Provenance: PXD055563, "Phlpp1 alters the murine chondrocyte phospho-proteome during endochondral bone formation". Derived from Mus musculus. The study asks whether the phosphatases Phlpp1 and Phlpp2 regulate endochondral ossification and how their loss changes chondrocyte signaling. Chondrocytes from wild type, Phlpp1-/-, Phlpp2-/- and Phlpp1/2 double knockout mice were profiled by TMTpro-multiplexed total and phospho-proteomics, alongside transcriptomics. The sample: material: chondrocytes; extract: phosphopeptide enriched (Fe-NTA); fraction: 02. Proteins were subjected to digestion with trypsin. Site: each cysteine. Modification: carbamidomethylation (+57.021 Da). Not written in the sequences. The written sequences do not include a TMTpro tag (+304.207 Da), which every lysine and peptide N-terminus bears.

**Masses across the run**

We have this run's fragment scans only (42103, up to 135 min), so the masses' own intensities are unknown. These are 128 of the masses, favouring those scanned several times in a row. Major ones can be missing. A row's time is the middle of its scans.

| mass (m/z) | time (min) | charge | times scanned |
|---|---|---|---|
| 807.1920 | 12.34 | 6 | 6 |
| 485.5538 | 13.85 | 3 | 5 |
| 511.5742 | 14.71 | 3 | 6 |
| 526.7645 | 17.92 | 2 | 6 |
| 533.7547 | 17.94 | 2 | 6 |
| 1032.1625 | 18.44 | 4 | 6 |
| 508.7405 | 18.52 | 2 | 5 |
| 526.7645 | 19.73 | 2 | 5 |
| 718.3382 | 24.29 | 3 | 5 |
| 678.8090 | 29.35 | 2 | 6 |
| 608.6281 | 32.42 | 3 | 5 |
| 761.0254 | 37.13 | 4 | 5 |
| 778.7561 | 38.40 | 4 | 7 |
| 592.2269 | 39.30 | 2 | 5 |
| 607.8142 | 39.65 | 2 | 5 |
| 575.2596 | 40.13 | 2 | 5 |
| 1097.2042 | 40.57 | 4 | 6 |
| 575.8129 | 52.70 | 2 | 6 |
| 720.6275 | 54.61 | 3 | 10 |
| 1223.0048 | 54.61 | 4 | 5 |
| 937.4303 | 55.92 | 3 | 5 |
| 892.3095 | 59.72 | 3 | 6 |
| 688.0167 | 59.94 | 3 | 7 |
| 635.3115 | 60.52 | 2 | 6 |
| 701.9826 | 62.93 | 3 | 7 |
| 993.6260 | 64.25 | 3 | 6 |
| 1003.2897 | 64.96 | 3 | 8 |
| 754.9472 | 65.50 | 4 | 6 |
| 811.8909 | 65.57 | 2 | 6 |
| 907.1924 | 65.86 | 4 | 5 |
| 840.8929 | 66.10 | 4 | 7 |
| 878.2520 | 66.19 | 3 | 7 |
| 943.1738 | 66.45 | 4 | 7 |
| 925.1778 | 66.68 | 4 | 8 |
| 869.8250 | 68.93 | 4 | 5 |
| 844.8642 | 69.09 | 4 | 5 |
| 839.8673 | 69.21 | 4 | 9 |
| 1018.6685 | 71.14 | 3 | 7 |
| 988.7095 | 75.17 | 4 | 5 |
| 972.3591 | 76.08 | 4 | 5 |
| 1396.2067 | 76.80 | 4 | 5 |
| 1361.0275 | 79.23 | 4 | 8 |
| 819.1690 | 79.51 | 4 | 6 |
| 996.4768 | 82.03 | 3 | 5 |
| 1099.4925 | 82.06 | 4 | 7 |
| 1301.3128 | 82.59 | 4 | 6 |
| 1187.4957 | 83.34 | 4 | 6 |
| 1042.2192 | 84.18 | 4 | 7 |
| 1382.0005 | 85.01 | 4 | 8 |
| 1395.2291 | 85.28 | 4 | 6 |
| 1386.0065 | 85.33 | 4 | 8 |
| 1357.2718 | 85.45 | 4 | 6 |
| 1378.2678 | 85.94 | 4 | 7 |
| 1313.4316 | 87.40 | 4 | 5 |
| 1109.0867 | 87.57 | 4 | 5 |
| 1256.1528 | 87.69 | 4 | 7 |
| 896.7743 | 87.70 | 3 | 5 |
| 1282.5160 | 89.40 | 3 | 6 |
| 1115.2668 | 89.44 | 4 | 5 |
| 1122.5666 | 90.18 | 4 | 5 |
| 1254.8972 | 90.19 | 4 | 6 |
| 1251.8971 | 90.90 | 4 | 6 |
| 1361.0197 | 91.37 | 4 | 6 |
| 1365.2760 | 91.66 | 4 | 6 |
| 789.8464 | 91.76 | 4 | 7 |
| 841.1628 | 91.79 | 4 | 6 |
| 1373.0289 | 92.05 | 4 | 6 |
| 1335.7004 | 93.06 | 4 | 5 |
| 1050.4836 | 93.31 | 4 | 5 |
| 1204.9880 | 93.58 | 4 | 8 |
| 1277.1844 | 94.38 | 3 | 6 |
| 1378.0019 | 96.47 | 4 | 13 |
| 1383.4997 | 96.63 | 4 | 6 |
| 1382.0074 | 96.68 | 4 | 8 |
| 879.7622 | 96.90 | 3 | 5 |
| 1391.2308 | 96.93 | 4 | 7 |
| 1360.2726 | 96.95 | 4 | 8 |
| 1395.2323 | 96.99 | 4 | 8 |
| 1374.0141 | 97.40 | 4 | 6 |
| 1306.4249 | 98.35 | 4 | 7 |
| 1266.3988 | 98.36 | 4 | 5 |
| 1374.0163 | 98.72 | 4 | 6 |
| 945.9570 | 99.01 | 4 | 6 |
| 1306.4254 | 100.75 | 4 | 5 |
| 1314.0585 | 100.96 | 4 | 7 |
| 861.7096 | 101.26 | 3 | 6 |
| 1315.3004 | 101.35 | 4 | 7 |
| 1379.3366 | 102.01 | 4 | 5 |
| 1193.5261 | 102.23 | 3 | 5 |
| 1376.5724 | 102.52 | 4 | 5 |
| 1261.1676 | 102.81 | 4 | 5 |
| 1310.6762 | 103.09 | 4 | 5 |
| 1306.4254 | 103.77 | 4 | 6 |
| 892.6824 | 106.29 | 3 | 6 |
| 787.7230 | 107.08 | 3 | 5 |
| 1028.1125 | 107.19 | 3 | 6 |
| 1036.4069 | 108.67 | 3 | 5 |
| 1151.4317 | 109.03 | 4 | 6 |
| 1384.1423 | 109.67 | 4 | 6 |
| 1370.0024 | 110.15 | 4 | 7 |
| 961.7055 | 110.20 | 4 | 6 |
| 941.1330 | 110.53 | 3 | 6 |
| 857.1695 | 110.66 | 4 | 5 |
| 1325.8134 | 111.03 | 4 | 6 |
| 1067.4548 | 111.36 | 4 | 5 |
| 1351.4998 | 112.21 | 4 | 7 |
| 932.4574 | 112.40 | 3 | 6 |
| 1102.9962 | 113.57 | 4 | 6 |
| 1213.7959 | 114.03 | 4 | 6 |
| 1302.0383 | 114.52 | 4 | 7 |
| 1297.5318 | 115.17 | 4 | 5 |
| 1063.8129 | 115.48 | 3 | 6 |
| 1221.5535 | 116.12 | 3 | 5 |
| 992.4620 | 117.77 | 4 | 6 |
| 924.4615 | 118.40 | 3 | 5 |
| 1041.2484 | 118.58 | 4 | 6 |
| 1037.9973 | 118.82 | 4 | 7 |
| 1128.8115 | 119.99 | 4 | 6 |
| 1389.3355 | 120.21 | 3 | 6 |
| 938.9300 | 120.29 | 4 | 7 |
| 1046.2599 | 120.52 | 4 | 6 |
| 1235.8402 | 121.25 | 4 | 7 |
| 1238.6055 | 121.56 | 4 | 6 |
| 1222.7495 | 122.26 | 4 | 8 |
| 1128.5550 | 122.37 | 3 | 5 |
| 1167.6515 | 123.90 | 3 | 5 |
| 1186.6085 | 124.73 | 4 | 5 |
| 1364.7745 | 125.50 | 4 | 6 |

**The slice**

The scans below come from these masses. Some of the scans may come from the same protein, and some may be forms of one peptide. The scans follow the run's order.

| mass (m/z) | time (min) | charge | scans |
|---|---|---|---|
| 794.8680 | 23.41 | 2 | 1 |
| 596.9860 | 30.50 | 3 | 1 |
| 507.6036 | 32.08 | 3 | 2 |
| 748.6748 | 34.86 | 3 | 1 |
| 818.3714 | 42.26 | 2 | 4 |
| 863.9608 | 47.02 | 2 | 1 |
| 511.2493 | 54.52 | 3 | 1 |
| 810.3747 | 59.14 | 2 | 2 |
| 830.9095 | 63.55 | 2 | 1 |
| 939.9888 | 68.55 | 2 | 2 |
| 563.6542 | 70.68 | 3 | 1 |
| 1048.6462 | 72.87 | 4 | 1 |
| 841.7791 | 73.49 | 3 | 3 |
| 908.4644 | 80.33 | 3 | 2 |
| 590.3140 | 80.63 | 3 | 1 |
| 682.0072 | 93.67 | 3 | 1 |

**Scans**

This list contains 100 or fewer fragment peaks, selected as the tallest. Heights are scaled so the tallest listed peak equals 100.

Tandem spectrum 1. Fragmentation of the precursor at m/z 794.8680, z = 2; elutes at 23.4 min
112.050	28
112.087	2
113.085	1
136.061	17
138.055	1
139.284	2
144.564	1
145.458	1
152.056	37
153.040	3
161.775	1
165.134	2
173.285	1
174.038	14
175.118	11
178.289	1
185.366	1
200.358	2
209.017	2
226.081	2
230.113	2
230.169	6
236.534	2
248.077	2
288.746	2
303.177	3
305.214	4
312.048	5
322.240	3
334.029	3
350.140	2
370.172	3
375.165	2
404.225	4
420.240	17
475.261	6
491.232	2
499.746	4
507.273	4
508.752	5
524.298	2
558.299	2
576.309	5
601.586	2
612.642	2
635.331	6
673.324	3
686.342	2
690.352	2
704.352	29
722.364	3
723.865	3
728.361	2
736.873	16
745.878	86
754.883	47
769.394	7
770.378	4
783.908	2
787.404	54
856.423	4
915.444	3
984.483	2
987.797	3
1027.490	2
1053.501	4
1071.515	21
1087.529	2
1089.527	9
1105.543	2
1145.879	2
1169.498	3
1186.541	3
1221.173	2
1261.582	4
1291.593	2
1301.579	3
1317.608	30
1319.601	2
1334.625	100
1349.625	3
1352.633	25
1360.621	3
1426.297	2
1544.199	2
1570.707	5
Best match: DSQS(ph)PNTATQR [99%]
Fragment annotation: y1 (175.118), y2 (303.177), y3 (404.225), y4 (475.261), y5 (576.309), y6 (690.352), y7 (787.404), y10 (1169.498), b1 (420.240), b2 (507.273), b3 (635.331), y5-H2O (558.299), y6-NH3 (673.324), y7-H2O (769.394), y7-NH3 (770.378), y8-H3PO4 (856.423), y9-H3PO4 (984.483), y10-H3PO4 (1071.515), b4-H3PO4 (704.352), b6-H3PO4 (915.444), b8-H3PO4 (1087.529), precursor-H3PO4^2 (745.878), immonium R-NH3 (112.087), cleaved tag (305.214)

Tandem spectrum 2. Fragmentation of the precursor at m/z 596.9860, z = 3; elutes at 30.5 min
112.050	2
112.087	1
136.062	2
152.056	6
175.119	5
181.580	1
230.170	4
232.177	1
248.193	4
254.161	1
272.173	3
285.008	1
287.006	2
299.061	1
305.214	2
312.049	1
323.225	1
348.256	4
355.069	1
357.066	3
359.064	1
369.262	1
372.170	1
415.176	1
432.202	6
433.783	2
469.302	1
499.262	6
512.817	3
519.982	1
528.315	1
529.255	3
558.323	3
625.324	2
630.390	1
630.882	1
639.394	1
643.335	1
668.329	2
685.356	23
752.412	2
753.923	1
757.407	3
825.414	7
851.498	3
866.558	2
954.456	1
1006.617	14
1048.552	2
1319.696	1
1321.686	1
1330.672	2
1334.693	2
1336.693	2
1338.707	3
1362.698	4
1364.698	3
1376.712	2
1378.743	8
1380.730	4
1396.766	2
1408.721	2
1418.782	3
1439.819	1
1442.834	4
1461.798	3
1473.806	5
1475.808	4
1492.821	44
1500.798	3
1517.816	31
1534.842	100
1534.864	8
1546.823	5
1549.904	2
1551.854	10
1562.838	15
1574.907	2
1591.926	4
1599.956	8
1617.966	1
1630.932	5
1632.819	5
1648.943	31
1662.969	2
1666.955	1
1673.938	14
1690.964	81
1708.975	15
Best match: KEAS(ph)PRPCR [90%]
Fragment annotation: y1 (175.119), y3 (432.202), y5 (685.356), b1^2 (369.262), b2 (866.558), b2^2 (433.783), b3^2 (469.302), y3-NH3 (415.176), y5-NH3 (668.329), y7-H3PO4 (825.414), y8-H3PO4 (954.456), b4-H3PO4 (1006.617), b6-H3PO4^2 (630.390), immonium R-NH3 (112.087), cleaved tag (305.214)

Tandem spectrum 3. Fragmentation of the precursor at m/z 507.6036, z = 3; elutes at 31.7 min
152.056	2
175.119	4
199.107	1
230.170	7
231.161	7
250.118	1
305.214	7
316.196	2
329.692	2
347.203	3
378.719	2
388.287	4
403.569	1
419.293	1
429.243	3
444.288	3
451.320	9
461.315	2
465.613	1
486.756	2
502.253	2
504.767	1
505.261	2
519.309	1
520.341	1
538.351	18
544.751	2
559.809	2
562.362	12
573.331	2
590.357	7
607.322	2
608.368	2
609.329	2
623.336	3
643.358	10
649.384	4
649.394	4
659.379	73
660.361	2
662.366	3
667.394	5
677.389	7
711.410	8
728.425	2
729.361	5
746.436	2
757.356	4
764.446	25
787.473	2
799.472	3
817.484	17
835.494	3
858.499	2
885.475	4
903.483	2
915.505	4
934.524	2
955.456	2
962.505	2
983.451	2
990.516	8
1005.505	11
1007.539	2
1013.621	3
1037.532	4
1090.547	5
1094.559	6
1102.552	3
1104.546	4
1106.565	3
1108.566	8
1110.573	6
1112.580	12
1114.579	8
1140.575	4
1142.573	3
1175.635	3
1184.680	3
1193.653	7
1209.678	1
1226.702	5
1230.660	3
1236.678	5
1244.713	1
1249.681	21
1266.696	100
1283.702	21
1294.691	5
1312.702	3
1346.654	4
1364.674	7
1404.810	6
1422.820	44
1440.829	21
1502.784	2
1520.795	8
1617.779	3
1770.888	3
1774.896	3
Best match: RES(ph)PESK [99%]
Fragment annotation: y1 (451.320), y2 (538.351), y3 (667.394), y4 (764.446), b1 (461.315), b1^2 (231.161), b2 (590.357), b3 (757.356), b5 (983.451), y2-H2O (520.341), y3-H2O (649.384), y4-H2O (746.436), y6-H3PO4 (962.505), b2-NH3 (573.331), b3-H3PO4 (659.379), b4-H3PO4^2 (378.719), b5-H3PO4 (885.475), b6-H3PO4^2 (486.756), a2 (562.362), a3 (729.361), a5 (955.456), precursor (1520.795), cleaved tag (305.214)

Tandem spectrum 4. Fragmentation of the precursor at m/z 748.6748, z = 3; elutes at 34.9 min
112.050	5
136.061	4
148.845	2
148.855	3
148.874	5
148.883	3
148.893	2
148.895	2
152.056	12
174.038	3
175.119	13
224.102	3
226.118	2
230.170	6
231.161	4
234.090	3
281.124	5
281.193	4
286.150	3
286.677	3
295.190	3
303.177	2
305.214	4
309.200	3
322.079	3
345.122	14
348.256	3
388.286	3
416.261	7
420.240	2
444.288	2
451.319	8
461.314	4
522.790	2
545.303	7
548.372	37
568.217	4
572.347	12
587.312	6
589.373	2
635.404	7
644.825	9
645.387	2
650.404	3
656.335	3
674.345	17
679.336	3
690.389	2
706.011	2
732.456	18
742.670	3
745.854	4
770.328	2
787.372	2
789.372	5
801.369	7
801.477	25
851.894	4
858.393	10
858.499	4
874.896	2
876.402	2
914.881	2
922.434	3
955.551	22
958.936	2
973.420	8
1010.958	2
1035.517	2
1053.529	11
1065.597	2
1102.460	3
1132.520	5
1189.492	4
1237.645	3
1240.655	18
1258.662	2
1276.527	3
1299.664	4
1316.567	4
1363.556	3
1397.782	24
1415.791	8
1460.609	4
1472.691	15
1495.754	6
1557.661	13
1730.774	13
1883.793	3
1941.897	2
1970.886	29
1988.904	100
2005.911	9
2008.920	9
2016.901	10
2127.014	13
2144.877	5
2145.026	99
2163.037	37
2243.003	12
Best match: RQPPSSSEDS(ph)DEELQR [99%]
Fragment annotation: y1 (175.119), y2 (303.177), y3 (416.261), y4 (545.303), y5 (674.345), y6 (789.372), b1 (461.314), b1^2 (231.161), b2 (589.373), b2^2 (295.190), b7^2 (522.790), b8^2 (587.312), b9^2 (644.825), b13^2 (914.881), y2-NH3 (286.150), y5-H2O (656.335), y7-H3PO4 (858.393), y8-H3PO4 (973.420), y9-H3PO4 (1102.460), y10-H3PO4 (1189.492), y11-H3PO4 (1276.527), y12-H3PO4 (1363.556), y13-H3PO4 (1460.609), y14-H3PO4 (1557.661), b2-NH3 (572.347), b2-NH3^2 (286.677), b10-H3PO4^2 (679.336), b11-H3PO4 (1472.691), b12-H3PO4^2 (801.369), b13-H3PO4 (1730.774), b14-H3PO4^2 (922.434), precursor-H2O^3 (742.670), cleaved tag (305.214)

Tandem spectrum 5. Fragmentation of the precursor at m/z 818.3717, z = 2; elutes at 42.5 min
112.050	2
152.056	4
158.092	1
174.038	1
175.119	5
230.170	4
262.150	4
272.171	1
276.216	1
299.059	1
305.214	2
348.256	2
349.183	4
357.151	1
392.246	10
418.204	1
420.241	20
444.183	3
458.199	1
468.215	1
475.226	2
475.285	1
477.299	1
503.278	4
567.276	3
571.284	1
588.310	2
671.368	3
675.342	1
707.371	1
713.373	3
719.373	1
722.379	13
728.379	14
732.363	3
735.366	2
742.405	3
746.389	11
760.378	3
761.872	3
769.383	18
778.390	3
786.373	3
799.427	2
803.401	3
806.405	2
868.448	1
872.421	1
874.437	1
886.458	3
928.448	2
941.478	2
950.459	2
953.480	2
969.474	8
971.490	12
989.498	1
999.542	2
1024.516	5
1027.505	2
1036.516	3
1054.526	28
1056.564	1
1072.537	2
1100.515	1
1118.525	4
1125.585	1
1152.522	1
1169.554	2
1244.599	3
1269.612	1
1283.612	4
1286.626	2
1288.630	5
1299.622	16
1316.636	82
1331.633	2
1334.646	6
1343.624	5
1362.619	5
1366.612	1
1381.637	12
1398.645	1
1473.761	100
Best match: DM(ox)PAAGSLGS(ph)SSR [95%]; alternatively DM(ox)PAAGSLGSS(ph)SR [5%]
Positional isomers that this scan does not fully resolve.
Fragment annotation for the leading candidate: y1 (175.119), y2 (262.150), y3 (349.183), b1 (420.241), b2 (567.276), b4 (735.366), b5 (806.405), b7 (950.459), y1-NH3 (158.092), y4-H3PO4 (418.204), y5-H3PO4 (475.226), y6-H3PO4 (588.310), y7-H3PO4 (675.342), y8-H3PO4 (732.363), y9-H3PO4 (803.401), y10-H3PO4 (874.437), y11-H3PO4 (971.490), y12-H3PO4 (1118.525), b2-CH4SO (503.278), b4-CH4SO (671.368), b5-CH4SO (742.405), b6-CH4SO (799.427), b7-CH4SO (886.458), b8-CH4SO (999.542), b9-CH4SO (1056.564), a1 (392.246), a4 (707.371), precursor-H3PO4^2 (769.383), precursor-CH4SO^2 (786.373), cleaved tag (305.214)

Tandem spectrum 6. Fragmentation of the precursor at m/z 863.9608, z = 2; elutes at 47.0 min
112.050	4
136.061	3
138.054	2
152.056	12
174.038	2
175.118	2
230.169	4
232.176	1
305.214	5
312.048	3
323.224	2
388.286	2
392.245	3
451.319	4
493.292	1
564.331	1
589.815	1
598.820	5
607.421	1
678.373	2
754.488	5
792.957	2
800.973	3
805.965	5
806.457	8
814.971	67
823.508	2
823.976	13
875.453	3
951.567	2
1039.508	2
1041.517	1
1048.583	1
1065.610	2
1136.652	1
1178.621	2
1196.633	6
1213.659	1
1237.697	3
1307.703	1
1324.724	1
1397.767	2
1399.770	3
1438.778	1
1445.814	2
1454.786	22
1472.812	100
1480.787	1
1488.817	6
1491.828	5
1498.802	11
Best match: STANQS(ph)FRK [99%]
Fragment annotation: y1 (451.319), y2 (607.421), y3 (754.488), b1 (392.245), b2 (493.292), b3 (564.331), b4 (678.373), y4-H3PO4 (823.508), y5-H3PO4 (951.567), y6-H3PO4 (1065.610), y7-H3PO4 (1136.652), y8-H3PO4 (1237.697), b6-H3PO4 (875.453), b8-H3PO4 (1178.621), b8-H3PO4^2 (589.815), precursor-H3PO4^2 (814.971), cleaved tag (305.214)

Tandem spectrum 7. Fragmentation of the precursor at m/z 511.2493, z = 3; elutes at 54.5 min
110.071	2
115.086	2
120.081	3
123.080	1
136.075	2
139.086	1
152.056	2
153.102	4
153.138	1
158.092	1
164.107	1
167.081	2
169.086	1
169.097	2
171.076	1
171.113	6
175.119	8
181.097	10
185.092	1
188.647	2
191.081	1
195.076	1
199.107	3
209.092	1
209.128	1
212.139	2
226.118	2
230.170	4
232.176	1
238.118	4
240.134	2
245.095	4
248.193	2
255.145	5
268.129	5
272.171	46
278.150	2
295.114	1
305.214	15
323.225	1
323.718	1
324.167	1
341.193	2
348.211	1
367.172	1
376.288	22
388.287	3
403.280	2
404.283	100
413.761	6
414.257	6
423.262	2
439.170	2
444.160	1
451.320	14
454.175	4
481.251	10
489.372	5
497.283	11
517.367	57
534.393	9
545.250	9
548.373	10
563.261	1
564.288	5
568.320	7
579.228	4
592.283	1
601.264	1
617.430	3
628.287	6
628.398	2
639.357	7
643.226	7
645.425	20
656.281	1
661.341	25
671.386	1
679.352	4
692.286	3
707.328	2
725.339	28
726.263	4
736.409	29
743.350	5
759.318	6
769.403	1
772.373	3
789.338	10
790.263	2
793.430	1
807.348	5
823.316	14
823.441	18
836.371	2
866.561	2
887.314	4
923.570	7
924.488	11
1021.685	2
Best match: VIQPM(ox)GM(ox)S(ph)PR [99%]
Fragment annotation: y1 (175.119), y2 (272.171), y3 (439.170), y5 (643.226), y6 (790.263), y7 (887.314), y7^2 (444.160), b1 (404.283), b2 (517.367), b3 (645.425), y1-NH3 (158.092), y2-NH3 (255.145), y3-H3PO4 (341.193), y5-H3PO4 (545.250), y5-CH4SO (579.228), y6-H3PO4 (692.286), y6-CH4SO (726.263), y7-H3PO4 (789.338), y7-CH4SO (823.316), b3-NH3 (628.398), a1 (376.288), a2 (489.372), a3 (617.430), internal QP (226.118), internal PM(ox) (245.095), cleaved tag (305.214)

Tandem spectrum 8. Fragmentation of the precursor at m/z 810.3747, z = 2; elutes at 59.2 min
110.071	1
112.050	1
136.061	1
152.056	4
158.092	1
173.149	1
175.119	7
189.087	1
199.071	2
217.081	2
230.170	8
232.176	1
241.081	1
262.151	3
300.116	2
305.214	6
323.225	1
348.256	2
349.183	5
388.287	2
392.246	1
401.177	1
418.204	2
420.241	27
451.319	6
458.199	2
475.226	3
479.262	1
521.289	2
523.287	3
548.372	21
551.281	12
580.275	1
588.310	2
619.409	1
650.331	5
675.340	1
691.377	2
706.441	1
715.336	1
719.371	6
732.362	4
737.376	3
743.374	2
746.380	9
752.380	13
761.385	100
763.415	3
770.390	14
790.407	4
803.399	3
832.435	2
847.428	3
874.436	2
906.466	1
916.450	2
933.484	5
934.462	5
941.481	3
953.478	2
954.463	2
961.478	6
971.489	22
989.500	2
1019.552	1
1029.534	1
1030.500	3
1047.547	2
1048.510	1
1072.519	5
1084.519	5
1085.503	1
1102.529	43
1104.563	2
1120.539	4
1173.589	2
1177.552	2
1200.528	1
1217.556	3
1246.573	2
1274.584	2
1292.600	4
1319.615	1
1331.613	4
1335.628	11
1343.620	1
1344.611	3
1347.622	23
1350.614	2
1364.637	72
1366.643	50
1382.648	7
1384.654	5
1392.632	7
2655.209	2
Against scan 5, the neutral mass is about 15.99 Da lighter. The peaks in common include that scan's b1, y1, y2 and y3. Moved by the same mass: that scan's b2 to 551.281, b4 to 719.371, b5 to 790.407, b7 to 934.462.
Best match: DMPAAGSLGS(ph)SSR [98%]
Fragment annotation: y1 (175.119), y2 (262.151), y3 (349.183), b1 (420.241), b2 (551.281), b4 (719.371), b5 (790.407), b6 (847.428), b7 (934.462), b8 (1047.547), b9 (1104.563), y1-NH3 (158.092), y4-H3PO4 (418.204), y5-H3PO4 (475.226), y6-H3PO4 (588.310), y7-H3PO4 (675.340), y8-H3PO4 (732.362), y9-H3PO4 (803.399), y10-H3PO4 (874.436), y11-H3PO4 (971.489), y12-H3PO4 (1102.529), b7-H2O (916.450), b8-H2O (1029.534), b10-H3PO4 (1173.589), a1 (392.246), a2 (523.287), a4 (691.377), a7 (906.466), a8 (1019.552), precursor-H3PO4^2 (761.385), cleaved tag (305.214)

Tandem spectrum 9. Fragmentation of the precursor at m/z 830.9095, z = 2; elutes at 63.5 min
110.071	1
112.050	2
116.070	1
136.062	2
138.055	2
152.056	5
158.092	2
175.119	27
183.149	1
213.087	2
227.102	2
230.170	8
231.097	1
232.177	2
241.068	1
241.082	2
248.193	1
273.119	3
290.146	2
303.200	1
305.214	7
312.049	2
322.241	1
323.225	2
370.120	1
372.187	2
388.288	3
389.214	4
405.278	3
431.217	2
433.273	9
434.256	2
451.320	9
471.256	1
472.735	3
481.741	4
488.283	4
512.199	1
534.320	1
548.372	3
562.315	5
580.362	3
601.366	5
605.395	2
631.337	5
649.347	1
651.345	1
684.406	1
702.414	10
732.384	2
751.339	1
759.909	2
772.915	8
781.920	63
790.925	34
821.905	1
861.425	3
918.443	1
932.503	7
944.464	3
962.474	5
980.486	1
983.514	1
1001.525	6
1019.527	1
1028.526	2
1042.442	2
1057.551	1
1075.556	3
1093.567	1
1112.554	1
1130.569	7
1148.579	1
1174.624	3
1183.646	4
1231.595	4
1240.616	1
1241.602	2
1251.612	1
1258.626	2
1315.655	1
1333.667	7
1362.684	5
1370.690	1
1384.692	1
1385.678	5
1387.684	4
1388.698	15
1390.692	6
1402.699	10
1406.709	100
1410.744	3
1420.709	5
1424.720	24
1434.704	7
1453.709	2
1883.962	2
Best match: QES(ph)TETLVVDR [90%]; alternatively QEST(ph)ETLVVDR [10%]
Positional isomers that this scan does not fully resolve.
Fragment annotation for the leading candidate: y1 (175.119), y2 (290.146), y3 (389.214), y4 (488.283), y5 (601.366), y6 (702.414), y8 (932.503), b1 (433.273), b2 (562.315), y1-NH3 (158.092), y2-NH3 (273.119), y3-NH3 (372.187), y4-NH3 (471.256), y6-H2O (684.406), y9-H3PO4 (1001.525), y10-H3PO4 (1130.569), b3-H3PO4 (631.337), b4-H3PO4 (732.384), b5-H3PO4 (861.425), b6-H3PO4 (962.474), b6-H2O (1042.442), b7-H3PO4 (1075.556), b8-H3PO4 (1174.624), a1 (405.278), a2 (534.320), precursor-H3PO4^2 (781.920), precursor-H2O^2 (821.905), cleaved tag (305.214)

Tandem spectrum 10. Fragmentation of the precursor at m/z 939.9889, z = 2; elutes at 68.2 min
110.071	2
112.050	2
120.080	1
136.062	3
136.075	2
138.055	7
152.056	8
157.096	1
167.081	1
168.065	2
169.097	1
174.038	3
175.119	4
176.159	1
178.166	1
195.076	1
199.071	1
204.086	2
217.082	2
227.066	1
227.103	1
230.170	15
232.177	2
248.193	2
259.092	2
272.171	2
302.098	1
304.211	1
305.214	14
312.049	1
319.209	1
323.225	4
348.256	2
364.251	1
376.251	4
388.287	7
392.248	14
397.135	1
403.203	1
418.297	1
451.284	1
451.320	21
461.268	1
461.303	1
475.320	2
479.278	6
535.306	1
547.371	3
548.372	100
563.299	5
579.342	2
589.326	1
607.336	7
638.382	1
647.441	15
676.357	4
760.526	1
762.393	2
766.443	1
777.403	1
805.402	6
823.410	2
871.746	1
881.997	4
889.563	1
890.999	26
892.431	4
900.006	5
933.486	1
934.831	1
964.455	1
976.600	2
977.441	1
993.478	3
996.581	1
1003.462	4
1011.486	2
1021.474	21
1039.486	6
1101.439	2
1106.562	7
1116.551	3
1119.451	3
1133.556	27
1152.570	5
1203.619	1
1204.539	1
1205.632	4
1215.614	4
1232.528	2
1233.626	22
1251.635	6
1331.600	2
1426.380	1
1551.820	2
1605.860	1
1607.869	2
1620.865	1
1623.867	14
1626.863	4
Best match: SSQS(ph)ESEIVPK [90%]; alternatively SSQSES(ph)EIVPK [5%]
Positional isomers that this scan does not fully resolve.
Fragment annotation for the leading candidate: y1 (451.320), y2 (548.372), y3 (647.441), y4 (760.526), y5 (889.563), y6 (976.600), b1 (392.248), b2 (479.278), b3 (607.336), b7 (1119.451), b8 (1232.528), b9 (1331.600), b2-H2O (461.268), b3-H2O (589.326), b4-H3PO4 (676.357), b5-H3PO4 (805.402), b6-H3PO4 (892.431), b7-H3PO4 (1021.474), b7-H2O (1101.439), b9-H3PO4 (1233.626), a1 (364.251), a2 (451.284), a3 (579.342), a8 (1204.539), precursor-H3PO4^2 (890.999), internal ES-H2O (199.071), internal ES (217.082), cleaved tag (305.214)

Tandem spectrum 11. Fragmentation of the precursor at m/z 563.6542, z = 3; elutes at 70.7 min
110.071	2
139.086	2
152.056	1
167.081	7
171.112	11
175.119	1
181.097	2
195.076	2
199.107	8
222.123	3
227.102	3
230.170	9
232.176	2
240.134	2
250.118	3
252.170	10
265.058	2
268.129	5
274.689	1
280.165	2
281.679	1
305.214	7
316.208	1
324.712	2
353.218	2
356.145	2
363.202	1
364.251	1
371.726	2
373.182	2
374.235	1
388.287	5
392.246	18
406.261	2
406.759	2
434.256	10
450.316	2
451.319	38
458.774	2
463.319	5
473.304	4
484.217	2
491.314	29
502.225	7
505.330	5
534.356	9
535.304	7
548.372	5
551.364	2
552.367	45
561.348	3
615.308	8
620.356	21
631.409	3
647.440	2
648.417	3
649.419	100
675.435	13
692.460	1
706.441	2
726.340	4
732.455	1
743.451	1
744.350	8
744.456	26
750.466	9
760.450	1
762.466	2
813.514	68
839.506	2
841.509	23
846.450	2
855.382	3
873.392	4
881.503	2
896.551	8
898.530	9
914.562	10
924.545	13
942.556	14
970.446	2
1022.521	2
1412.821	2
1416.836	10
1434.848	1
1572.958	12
Best match: SVALS(ph)PTPTK [98%]
Fragment annotation: y1 (451.319), y2 (552.367), y3 (649.419), y4 (750.466), b1 (392.246), b2 (491.314), b4 (675.435), y3-H2O (631.409), y3-H2O^2 (316.208), y4-H2O (732.455), y6-H3PO4^2 (458.774), b2-H2O (473.304), b5-H3PO4 (744.456), b6-H3PO4 (841.509), b7-H3PO4 (942.556), b7-H2O (1022.521), a1 (364.251), a2 (463.319), a3 (534.356), a4 (647.440), internal VA (171.112), internal PT-H2O (181.097), internal PT (199.107), internal S(ph)P (265.058), cleaved tag (305.214)

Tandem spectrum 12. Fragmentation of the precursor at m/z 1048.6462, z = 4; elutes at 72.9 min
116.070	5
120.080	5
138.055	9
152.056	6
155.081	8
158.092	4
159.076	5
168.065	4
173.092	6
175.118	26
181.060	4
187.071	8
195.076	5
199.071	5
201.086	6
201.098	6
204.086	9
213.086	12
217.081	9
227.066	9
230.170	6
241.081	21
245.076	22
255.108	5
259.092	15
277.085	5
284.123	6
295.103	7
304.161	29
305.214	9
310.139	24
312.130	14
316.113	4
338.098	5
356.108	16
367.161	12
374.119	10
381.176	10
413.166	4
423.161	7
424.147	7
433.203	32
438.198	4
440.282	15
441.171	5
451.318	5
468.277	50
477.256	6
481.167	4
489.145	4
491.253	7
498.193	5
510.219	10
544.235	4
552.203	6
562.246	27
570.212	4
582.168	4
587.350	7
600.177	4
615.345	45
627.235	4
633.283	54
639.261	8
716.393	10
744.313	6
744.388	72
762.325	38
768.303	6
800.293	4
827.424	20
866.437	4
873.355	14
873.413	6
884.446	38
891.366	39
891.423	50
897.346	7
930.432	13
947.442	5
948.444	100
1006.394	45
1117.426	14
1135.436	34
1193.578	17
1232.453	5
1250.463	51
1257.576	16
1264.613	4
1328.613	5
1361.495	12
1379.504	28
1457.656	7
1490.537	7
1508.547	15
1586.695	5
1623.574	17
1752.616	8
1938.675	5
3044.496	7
Best match: YFEM(ox)GPPDAEEEEGS(ph)GQGEEDEEDEDEEAEEER [99%]
Fragment annotation: y1 (175.118), y2 (304.161), y3 (433.203), y4 (562.246), y5 (633.283), y6 (762.325), y7 (891.366), y8 (1006.394), y9 (1135.436), y10 (1250.463), y11 (1379.504), y12 (1508.547), y13 (1623.574), y14 (1752.616), y16 (1938.675), b1 (468.277), b2 (615.345), b3 (744.388), b4 (891.423), b5 (948.444), b8 (1257.576), b9 (1328.613), b10 (1457.656), b11 (1586.695), y1-NH3 (158.092), y4-H2O (544.235), y6-H2O (744.313), y7-H2O (873.355), y9-H2O (1117.426), y10-H2O (1232.453), y11-H2O (1361.495), y12-H2O (1490.537), b4-CH4SO (827.424), b4-H2O (873.413), b5-CH4SO (884.446), b5-H2O (930.432), b8-CH4SO (1193.578), b9-CH4SO (1264.613), a1 (440.282), a2 (587.350), a3 (716.393), internal GP (155.081), internal DA-CO (159.076), internal AE-CO (173.092), internal DA (187.071), internal AE (201.086), internal PD (213.086), internal ED-CO (217.081), internal ED-H2O (227.066), internal EE-H2O (241.081), internal ED (245.076), internal EE (259.092), internal EM(ox) (277.085), internal PDA (284.123), internal PPD (310.139), internal DAE (316.113), internal EED-H2O (356.108), internal GPPD (367.161), internal EED (374.119), internal PPDA (381.176), internal PDAE (413.166), internal DEED (489.145), internal PPDAE (510.219), internal PPDAEE (639.261), immonium F (120.080), cleaved tag (305.214)

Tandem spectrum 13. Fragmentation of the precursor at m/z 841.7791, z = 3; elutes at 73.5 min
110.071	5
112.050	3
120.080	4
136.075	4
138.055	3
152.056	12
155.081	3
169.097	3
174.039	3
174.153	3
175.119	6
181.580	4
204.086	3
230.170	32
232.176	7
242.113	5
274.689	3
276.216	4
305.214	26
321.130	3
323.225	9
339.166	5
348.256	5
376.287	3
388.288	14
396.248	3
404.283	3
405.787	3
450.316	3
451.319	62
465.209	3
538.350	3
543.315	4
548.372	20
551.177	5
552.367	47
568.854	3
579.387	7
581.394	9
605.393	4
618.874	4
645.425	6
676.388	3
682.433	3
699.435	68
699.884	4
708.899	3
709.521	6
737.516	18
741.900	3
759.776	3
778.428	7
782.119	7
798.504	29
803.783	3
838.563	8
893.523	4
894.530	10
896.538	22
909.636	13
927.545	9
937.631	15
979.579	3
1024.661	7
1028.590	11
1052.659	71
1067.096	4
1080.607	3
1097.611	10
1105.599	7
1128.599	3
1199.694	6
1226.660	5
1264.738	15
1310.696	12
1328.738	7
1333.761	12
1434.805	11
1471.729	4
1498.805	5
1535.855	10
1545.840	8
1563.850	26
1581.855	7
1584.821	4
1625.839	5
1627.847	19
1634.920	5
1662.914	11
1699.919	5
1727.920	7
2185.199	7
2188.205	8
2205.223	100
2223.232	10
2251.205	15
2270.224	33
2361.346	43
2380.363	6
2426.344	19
Best match: KTVDM(ox)ES(ph)TEVFTK [95%]
Fragment annotation: y1 (451.319), y2 (552.367), y3 (699.435), y4 (798.504), y5 (927.545), y6 (1028.590), b1 (737.516), b2 (838.563), b3 (937.631), b4 (1052.659), b5 (1199.694), b6 (1328.738), y7-H3PO4 (1097.611), y8-H3PO4 (1226.660), b6-CH4SO (1264.738), b8-H3PO4 (1498.805), b9-H3PO4 (1627.847), a1 (709.521), a3 (909.636), a4 (1024.661), immonium F (120.080), cleaved tag (305.214)

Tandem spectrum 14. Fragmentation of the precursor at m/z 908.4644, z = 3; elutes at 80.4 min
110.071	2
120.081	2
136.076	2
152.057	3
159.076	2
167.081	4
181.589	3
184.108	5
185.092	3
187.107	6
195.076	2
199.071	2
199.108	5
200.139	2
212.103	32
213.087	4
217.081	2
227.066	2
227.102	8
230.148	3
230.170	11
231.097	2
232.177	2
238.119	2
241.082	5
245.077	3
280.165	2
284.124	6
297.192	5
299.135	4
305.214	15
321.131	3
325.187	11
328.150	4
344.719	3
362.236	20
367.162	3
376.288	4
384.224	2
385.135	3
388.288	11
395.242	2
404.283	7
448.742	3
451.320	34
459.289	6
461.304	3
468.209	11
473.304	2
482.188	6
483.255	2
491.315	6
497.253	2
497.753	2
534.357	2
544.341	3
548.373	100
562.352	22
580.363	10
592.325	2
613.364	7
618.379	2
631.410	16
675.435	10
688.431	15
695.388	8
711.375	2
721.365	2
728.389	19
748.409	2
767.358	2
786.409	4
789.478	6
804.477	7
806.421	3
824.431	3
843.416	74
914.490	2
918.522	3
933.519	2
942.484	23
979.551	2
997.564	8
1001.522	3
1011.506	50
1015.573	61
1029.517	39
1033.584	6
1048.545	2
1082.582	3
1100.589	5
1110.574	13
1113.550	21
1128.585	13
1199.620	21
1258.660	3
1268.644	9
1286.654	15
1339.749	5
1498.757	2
Best match: GPPGDDVSVASPNIPETGT(ph)PK [99%]
Fragment annotation: y1 (451.320), y2 (548.373), y4 (786.409), y7 (1113.550), b1 (362.236), b2 (459.289), b4 (613.364), b5 (728.389), b6 (843.416), b7 (942.484), b8 (1029.517), b9 (1128.585), b10 (1199.620), b11 (1286.654), y3-H3PO4 (631.410), y3-H2O (711.375), y4-H3PO4 (688.431), y4-H3PO4^2 (344.719), y5-H3PO4 (789.478), y5-H3PO4^2 (395.242), y6-H3PO4 (918.522), y7-H3PO4 (1015.573), y10-H3PO4 (1339.749), b8-H2O (1011.506), b9-H2O (1110.574), b11-H2O (1268.644), a7 (914.490), a8 (1001.522), a9 (1100.589), a11 (1258.660), internal AS (159.076), internal SP-H2O (167.081), internal PN-CO (184.108), internal SP (185.092), internal VS (187.107), internal PE-CO (199.108), internal PN (212.103), internal ET-H2O (213.087), internal PE (227.102), internal ET (231.097), internal SPN (299.135), internal PNI (325.187), internal PET (328.150), internal PPGD (367.162), internal PGDD (385.135), internal PPGDD (482.188), cleaved tag (305.214)

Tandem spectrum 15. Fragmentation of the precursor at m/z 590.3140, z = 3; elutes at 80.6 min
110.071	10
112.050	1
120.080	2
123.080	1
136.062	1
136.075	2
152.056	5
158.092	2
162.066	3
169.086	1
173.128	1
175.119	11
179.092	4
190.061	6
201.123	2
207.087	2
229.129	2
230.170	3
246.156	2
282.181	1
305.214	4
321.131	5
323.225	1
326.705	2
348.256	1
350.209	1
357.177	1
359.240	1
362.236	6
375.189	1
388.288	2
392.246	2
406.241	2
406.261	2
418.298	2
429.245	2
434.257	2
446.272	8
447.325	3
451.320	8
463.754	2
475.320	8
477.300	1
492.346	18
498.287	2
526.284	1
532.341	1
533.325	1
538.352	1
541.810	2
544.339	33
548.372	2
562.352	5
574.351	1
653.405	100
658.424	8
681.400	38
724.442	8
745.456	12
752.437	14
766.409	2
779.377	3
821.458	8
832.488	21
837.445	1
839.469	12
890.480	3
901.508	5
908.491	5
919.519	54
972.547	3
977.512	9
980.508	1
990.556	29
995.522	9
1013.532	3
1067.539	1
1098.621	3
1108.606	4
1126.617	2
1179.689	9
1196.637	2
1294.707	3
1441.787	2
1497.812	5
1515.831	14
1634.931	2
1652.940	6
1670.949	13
Best match: GIS(ph)HASSSIVSLAR [99%]
Fragment annotation: y1 (175.119), y2 (246.156), y3 (359.240), y4 (446.272), y6 (658.424), y7 (745.456), y8 (832.488), y9 (919.519), y10 (990.556), b1 (362.236), b2 (475.320), b4 (779.377), y1-NH3 (158.092), y2-NH3 (229.129), y4-NH3 (429.245), y9-H2O (901.508), y10-H2O (972.547), y12-H3PO4 (1196.637), b3-H3PO4 (544.339), b4-H3PO4 (681.400), b5-H3PO4 (752.437), b6-H3PO4 (839.469), b7-H3PO4^2 (463.754), b8-H3PO4 (1013.532), b9-H3PO4 (1126.617), a2 (447.325), internal SI-CO (173.128), internal SI (201.123), internal SSSI (375.189), immonium H (110.071), cleaved tag (305.214)

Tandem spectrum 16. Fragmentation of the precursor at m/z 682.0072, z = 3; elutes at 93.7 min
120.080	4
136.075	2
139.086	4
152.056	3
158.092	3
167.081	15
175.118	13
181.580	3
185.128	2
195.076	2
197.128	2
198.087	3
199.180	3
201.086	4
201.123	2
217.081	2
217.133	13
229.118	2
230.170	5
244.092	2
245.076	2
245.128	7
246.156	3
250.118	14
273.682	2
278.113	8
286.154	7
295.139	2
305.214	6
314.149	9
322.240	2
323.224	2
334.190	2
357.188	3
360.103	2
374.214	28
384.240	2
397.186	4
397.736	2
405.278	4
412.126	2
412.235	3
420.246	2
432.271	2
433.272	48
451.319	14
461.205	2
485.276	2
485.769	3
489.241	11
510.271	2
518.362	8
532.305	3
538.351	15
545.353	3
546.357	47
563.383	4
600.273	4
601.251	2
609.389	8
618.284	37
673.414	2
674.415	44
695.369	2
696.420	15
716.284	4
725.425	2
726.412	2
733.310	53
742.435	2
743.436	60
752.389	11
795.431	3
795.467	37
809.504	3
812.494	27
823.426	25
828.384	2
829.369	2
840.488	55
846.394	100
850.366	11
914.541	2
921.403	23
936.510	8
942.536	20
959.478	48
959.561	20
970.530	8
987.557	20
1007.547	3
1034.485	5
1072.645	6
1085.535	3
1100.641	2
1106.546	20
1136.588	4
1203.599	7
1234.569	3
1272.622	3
Best match: QLQS(ph)PFILDEDQAR [99%]
Fragment annotation: y1 (175.118), y2 (246.156), y3 (374.214), y4 (489.241), y5 (618.284), y6 (733.310), y7 (846.394), y8 (959.478), y9 (1106.546), y10 (1203.599), b1 (433.272), b2 (546.357), b3 (674.415), b6 (1085.535), y1-NH3 (158.092), y3-NH3 (357.188), y5-H2O (600.273), y5-NH3 (601.251), y6-NH3 (716.284), y7-H2O (828.384), y7-NH3 (829.369), y11-H3PO4 (1272.622), b4-H3PO4 (743.436), b5-H3PO4 (840.488), b6-H3PO4 (987.557), b7-H3PO4 (1100.641), a1 (405.278), a2 (518.362), internal LD-CO (201.123), internal DE-CO (217.081), internal PF-CO (217.133), internal LD (229.118), internal DQ (244.092), internal DE (245.076), internal PF (245.128), internal DED (360.103), internal S(ph)PF (412.126), immonium F (120.080), cleaved tag (305.214)

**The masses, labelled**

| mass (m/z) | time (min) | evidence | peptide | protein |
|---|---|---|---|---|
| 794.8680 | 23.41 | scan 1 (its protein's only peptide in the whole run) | DSQS(ph)PNTATQR | Tnpo2 (rests on one peptide) |
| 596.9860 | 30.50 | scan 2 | KEAS(ph)PRPCR | Custos |
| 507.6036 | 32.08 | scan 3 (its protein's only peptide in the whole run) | RES(ph)PESK | Wdr76 (rests on one peptide) |
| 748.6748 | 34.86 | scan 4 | RQPPSSSEDS(ph)DEELQR | Custos |
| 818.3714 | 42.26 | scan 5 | DM(ox)PAAGSLGS(ph)SSR (site uncertain) | Fat1 |
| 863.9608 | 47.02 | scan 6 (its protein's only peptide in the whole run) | STANQS(ph)FRK | Rock1 (rests on one peptide) |
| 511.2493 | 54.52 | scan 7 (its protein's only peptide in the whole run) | VIQPM(ox)GM(ox)S(ph)PR | Ric8a (rests on one peptide) |
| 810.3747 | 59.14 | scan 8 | DMPAAGSLGS(ph)SSR | Fat1 |
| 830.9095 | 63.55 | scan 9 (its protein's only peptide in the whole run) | QES(ph)TETLVVDR (site uncertain) | Traf3ip1 (rests on one peptide) |
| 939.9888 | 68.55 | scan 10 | SSQS(ph)ESEIVPK (site uncertain) | Hbs1l |
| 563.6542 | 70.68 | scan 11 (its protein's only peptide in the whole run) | SVALS(ph)PTPTK | Zfp292 (rests on one peptide) |
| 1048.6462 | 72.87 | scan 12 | YFEM(ox)GPPDAEEEEGS(ph)GQGEEDEEDEDEEAEEER | Nisch |
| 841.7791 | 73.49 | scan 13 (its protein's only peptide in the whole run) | KTVDM(ox)ES(ph)TEVFTK | CSN1S2 of Bos taurus, a contaminant (rests on one peptide) |
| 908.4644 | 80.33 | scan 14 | GPPGDDVSVASPNIPETGT(ph)PK | Hbs1l |
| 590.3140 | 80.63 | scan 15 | GIS(ph)HASSSIVSLAR | Otud7b |
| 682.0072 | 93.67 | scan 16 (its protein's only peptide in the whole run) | QLQS(ph)PFILDEDQAR | Uap1l1 (rests on one peptide) |

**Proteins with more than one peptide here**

- Scans 2 and 4: 2 peptides of Protein CUSTOS (Custos, Q3UY34). These scans cover residues 136-144 and 146-161 of its 256 residues.
- Scans 10 and 14: 2 peptides of HBS1-like protein (Hbs1l, Q69ZS7). These scans cover residues 147-157 and 192-212 of its 682 residues.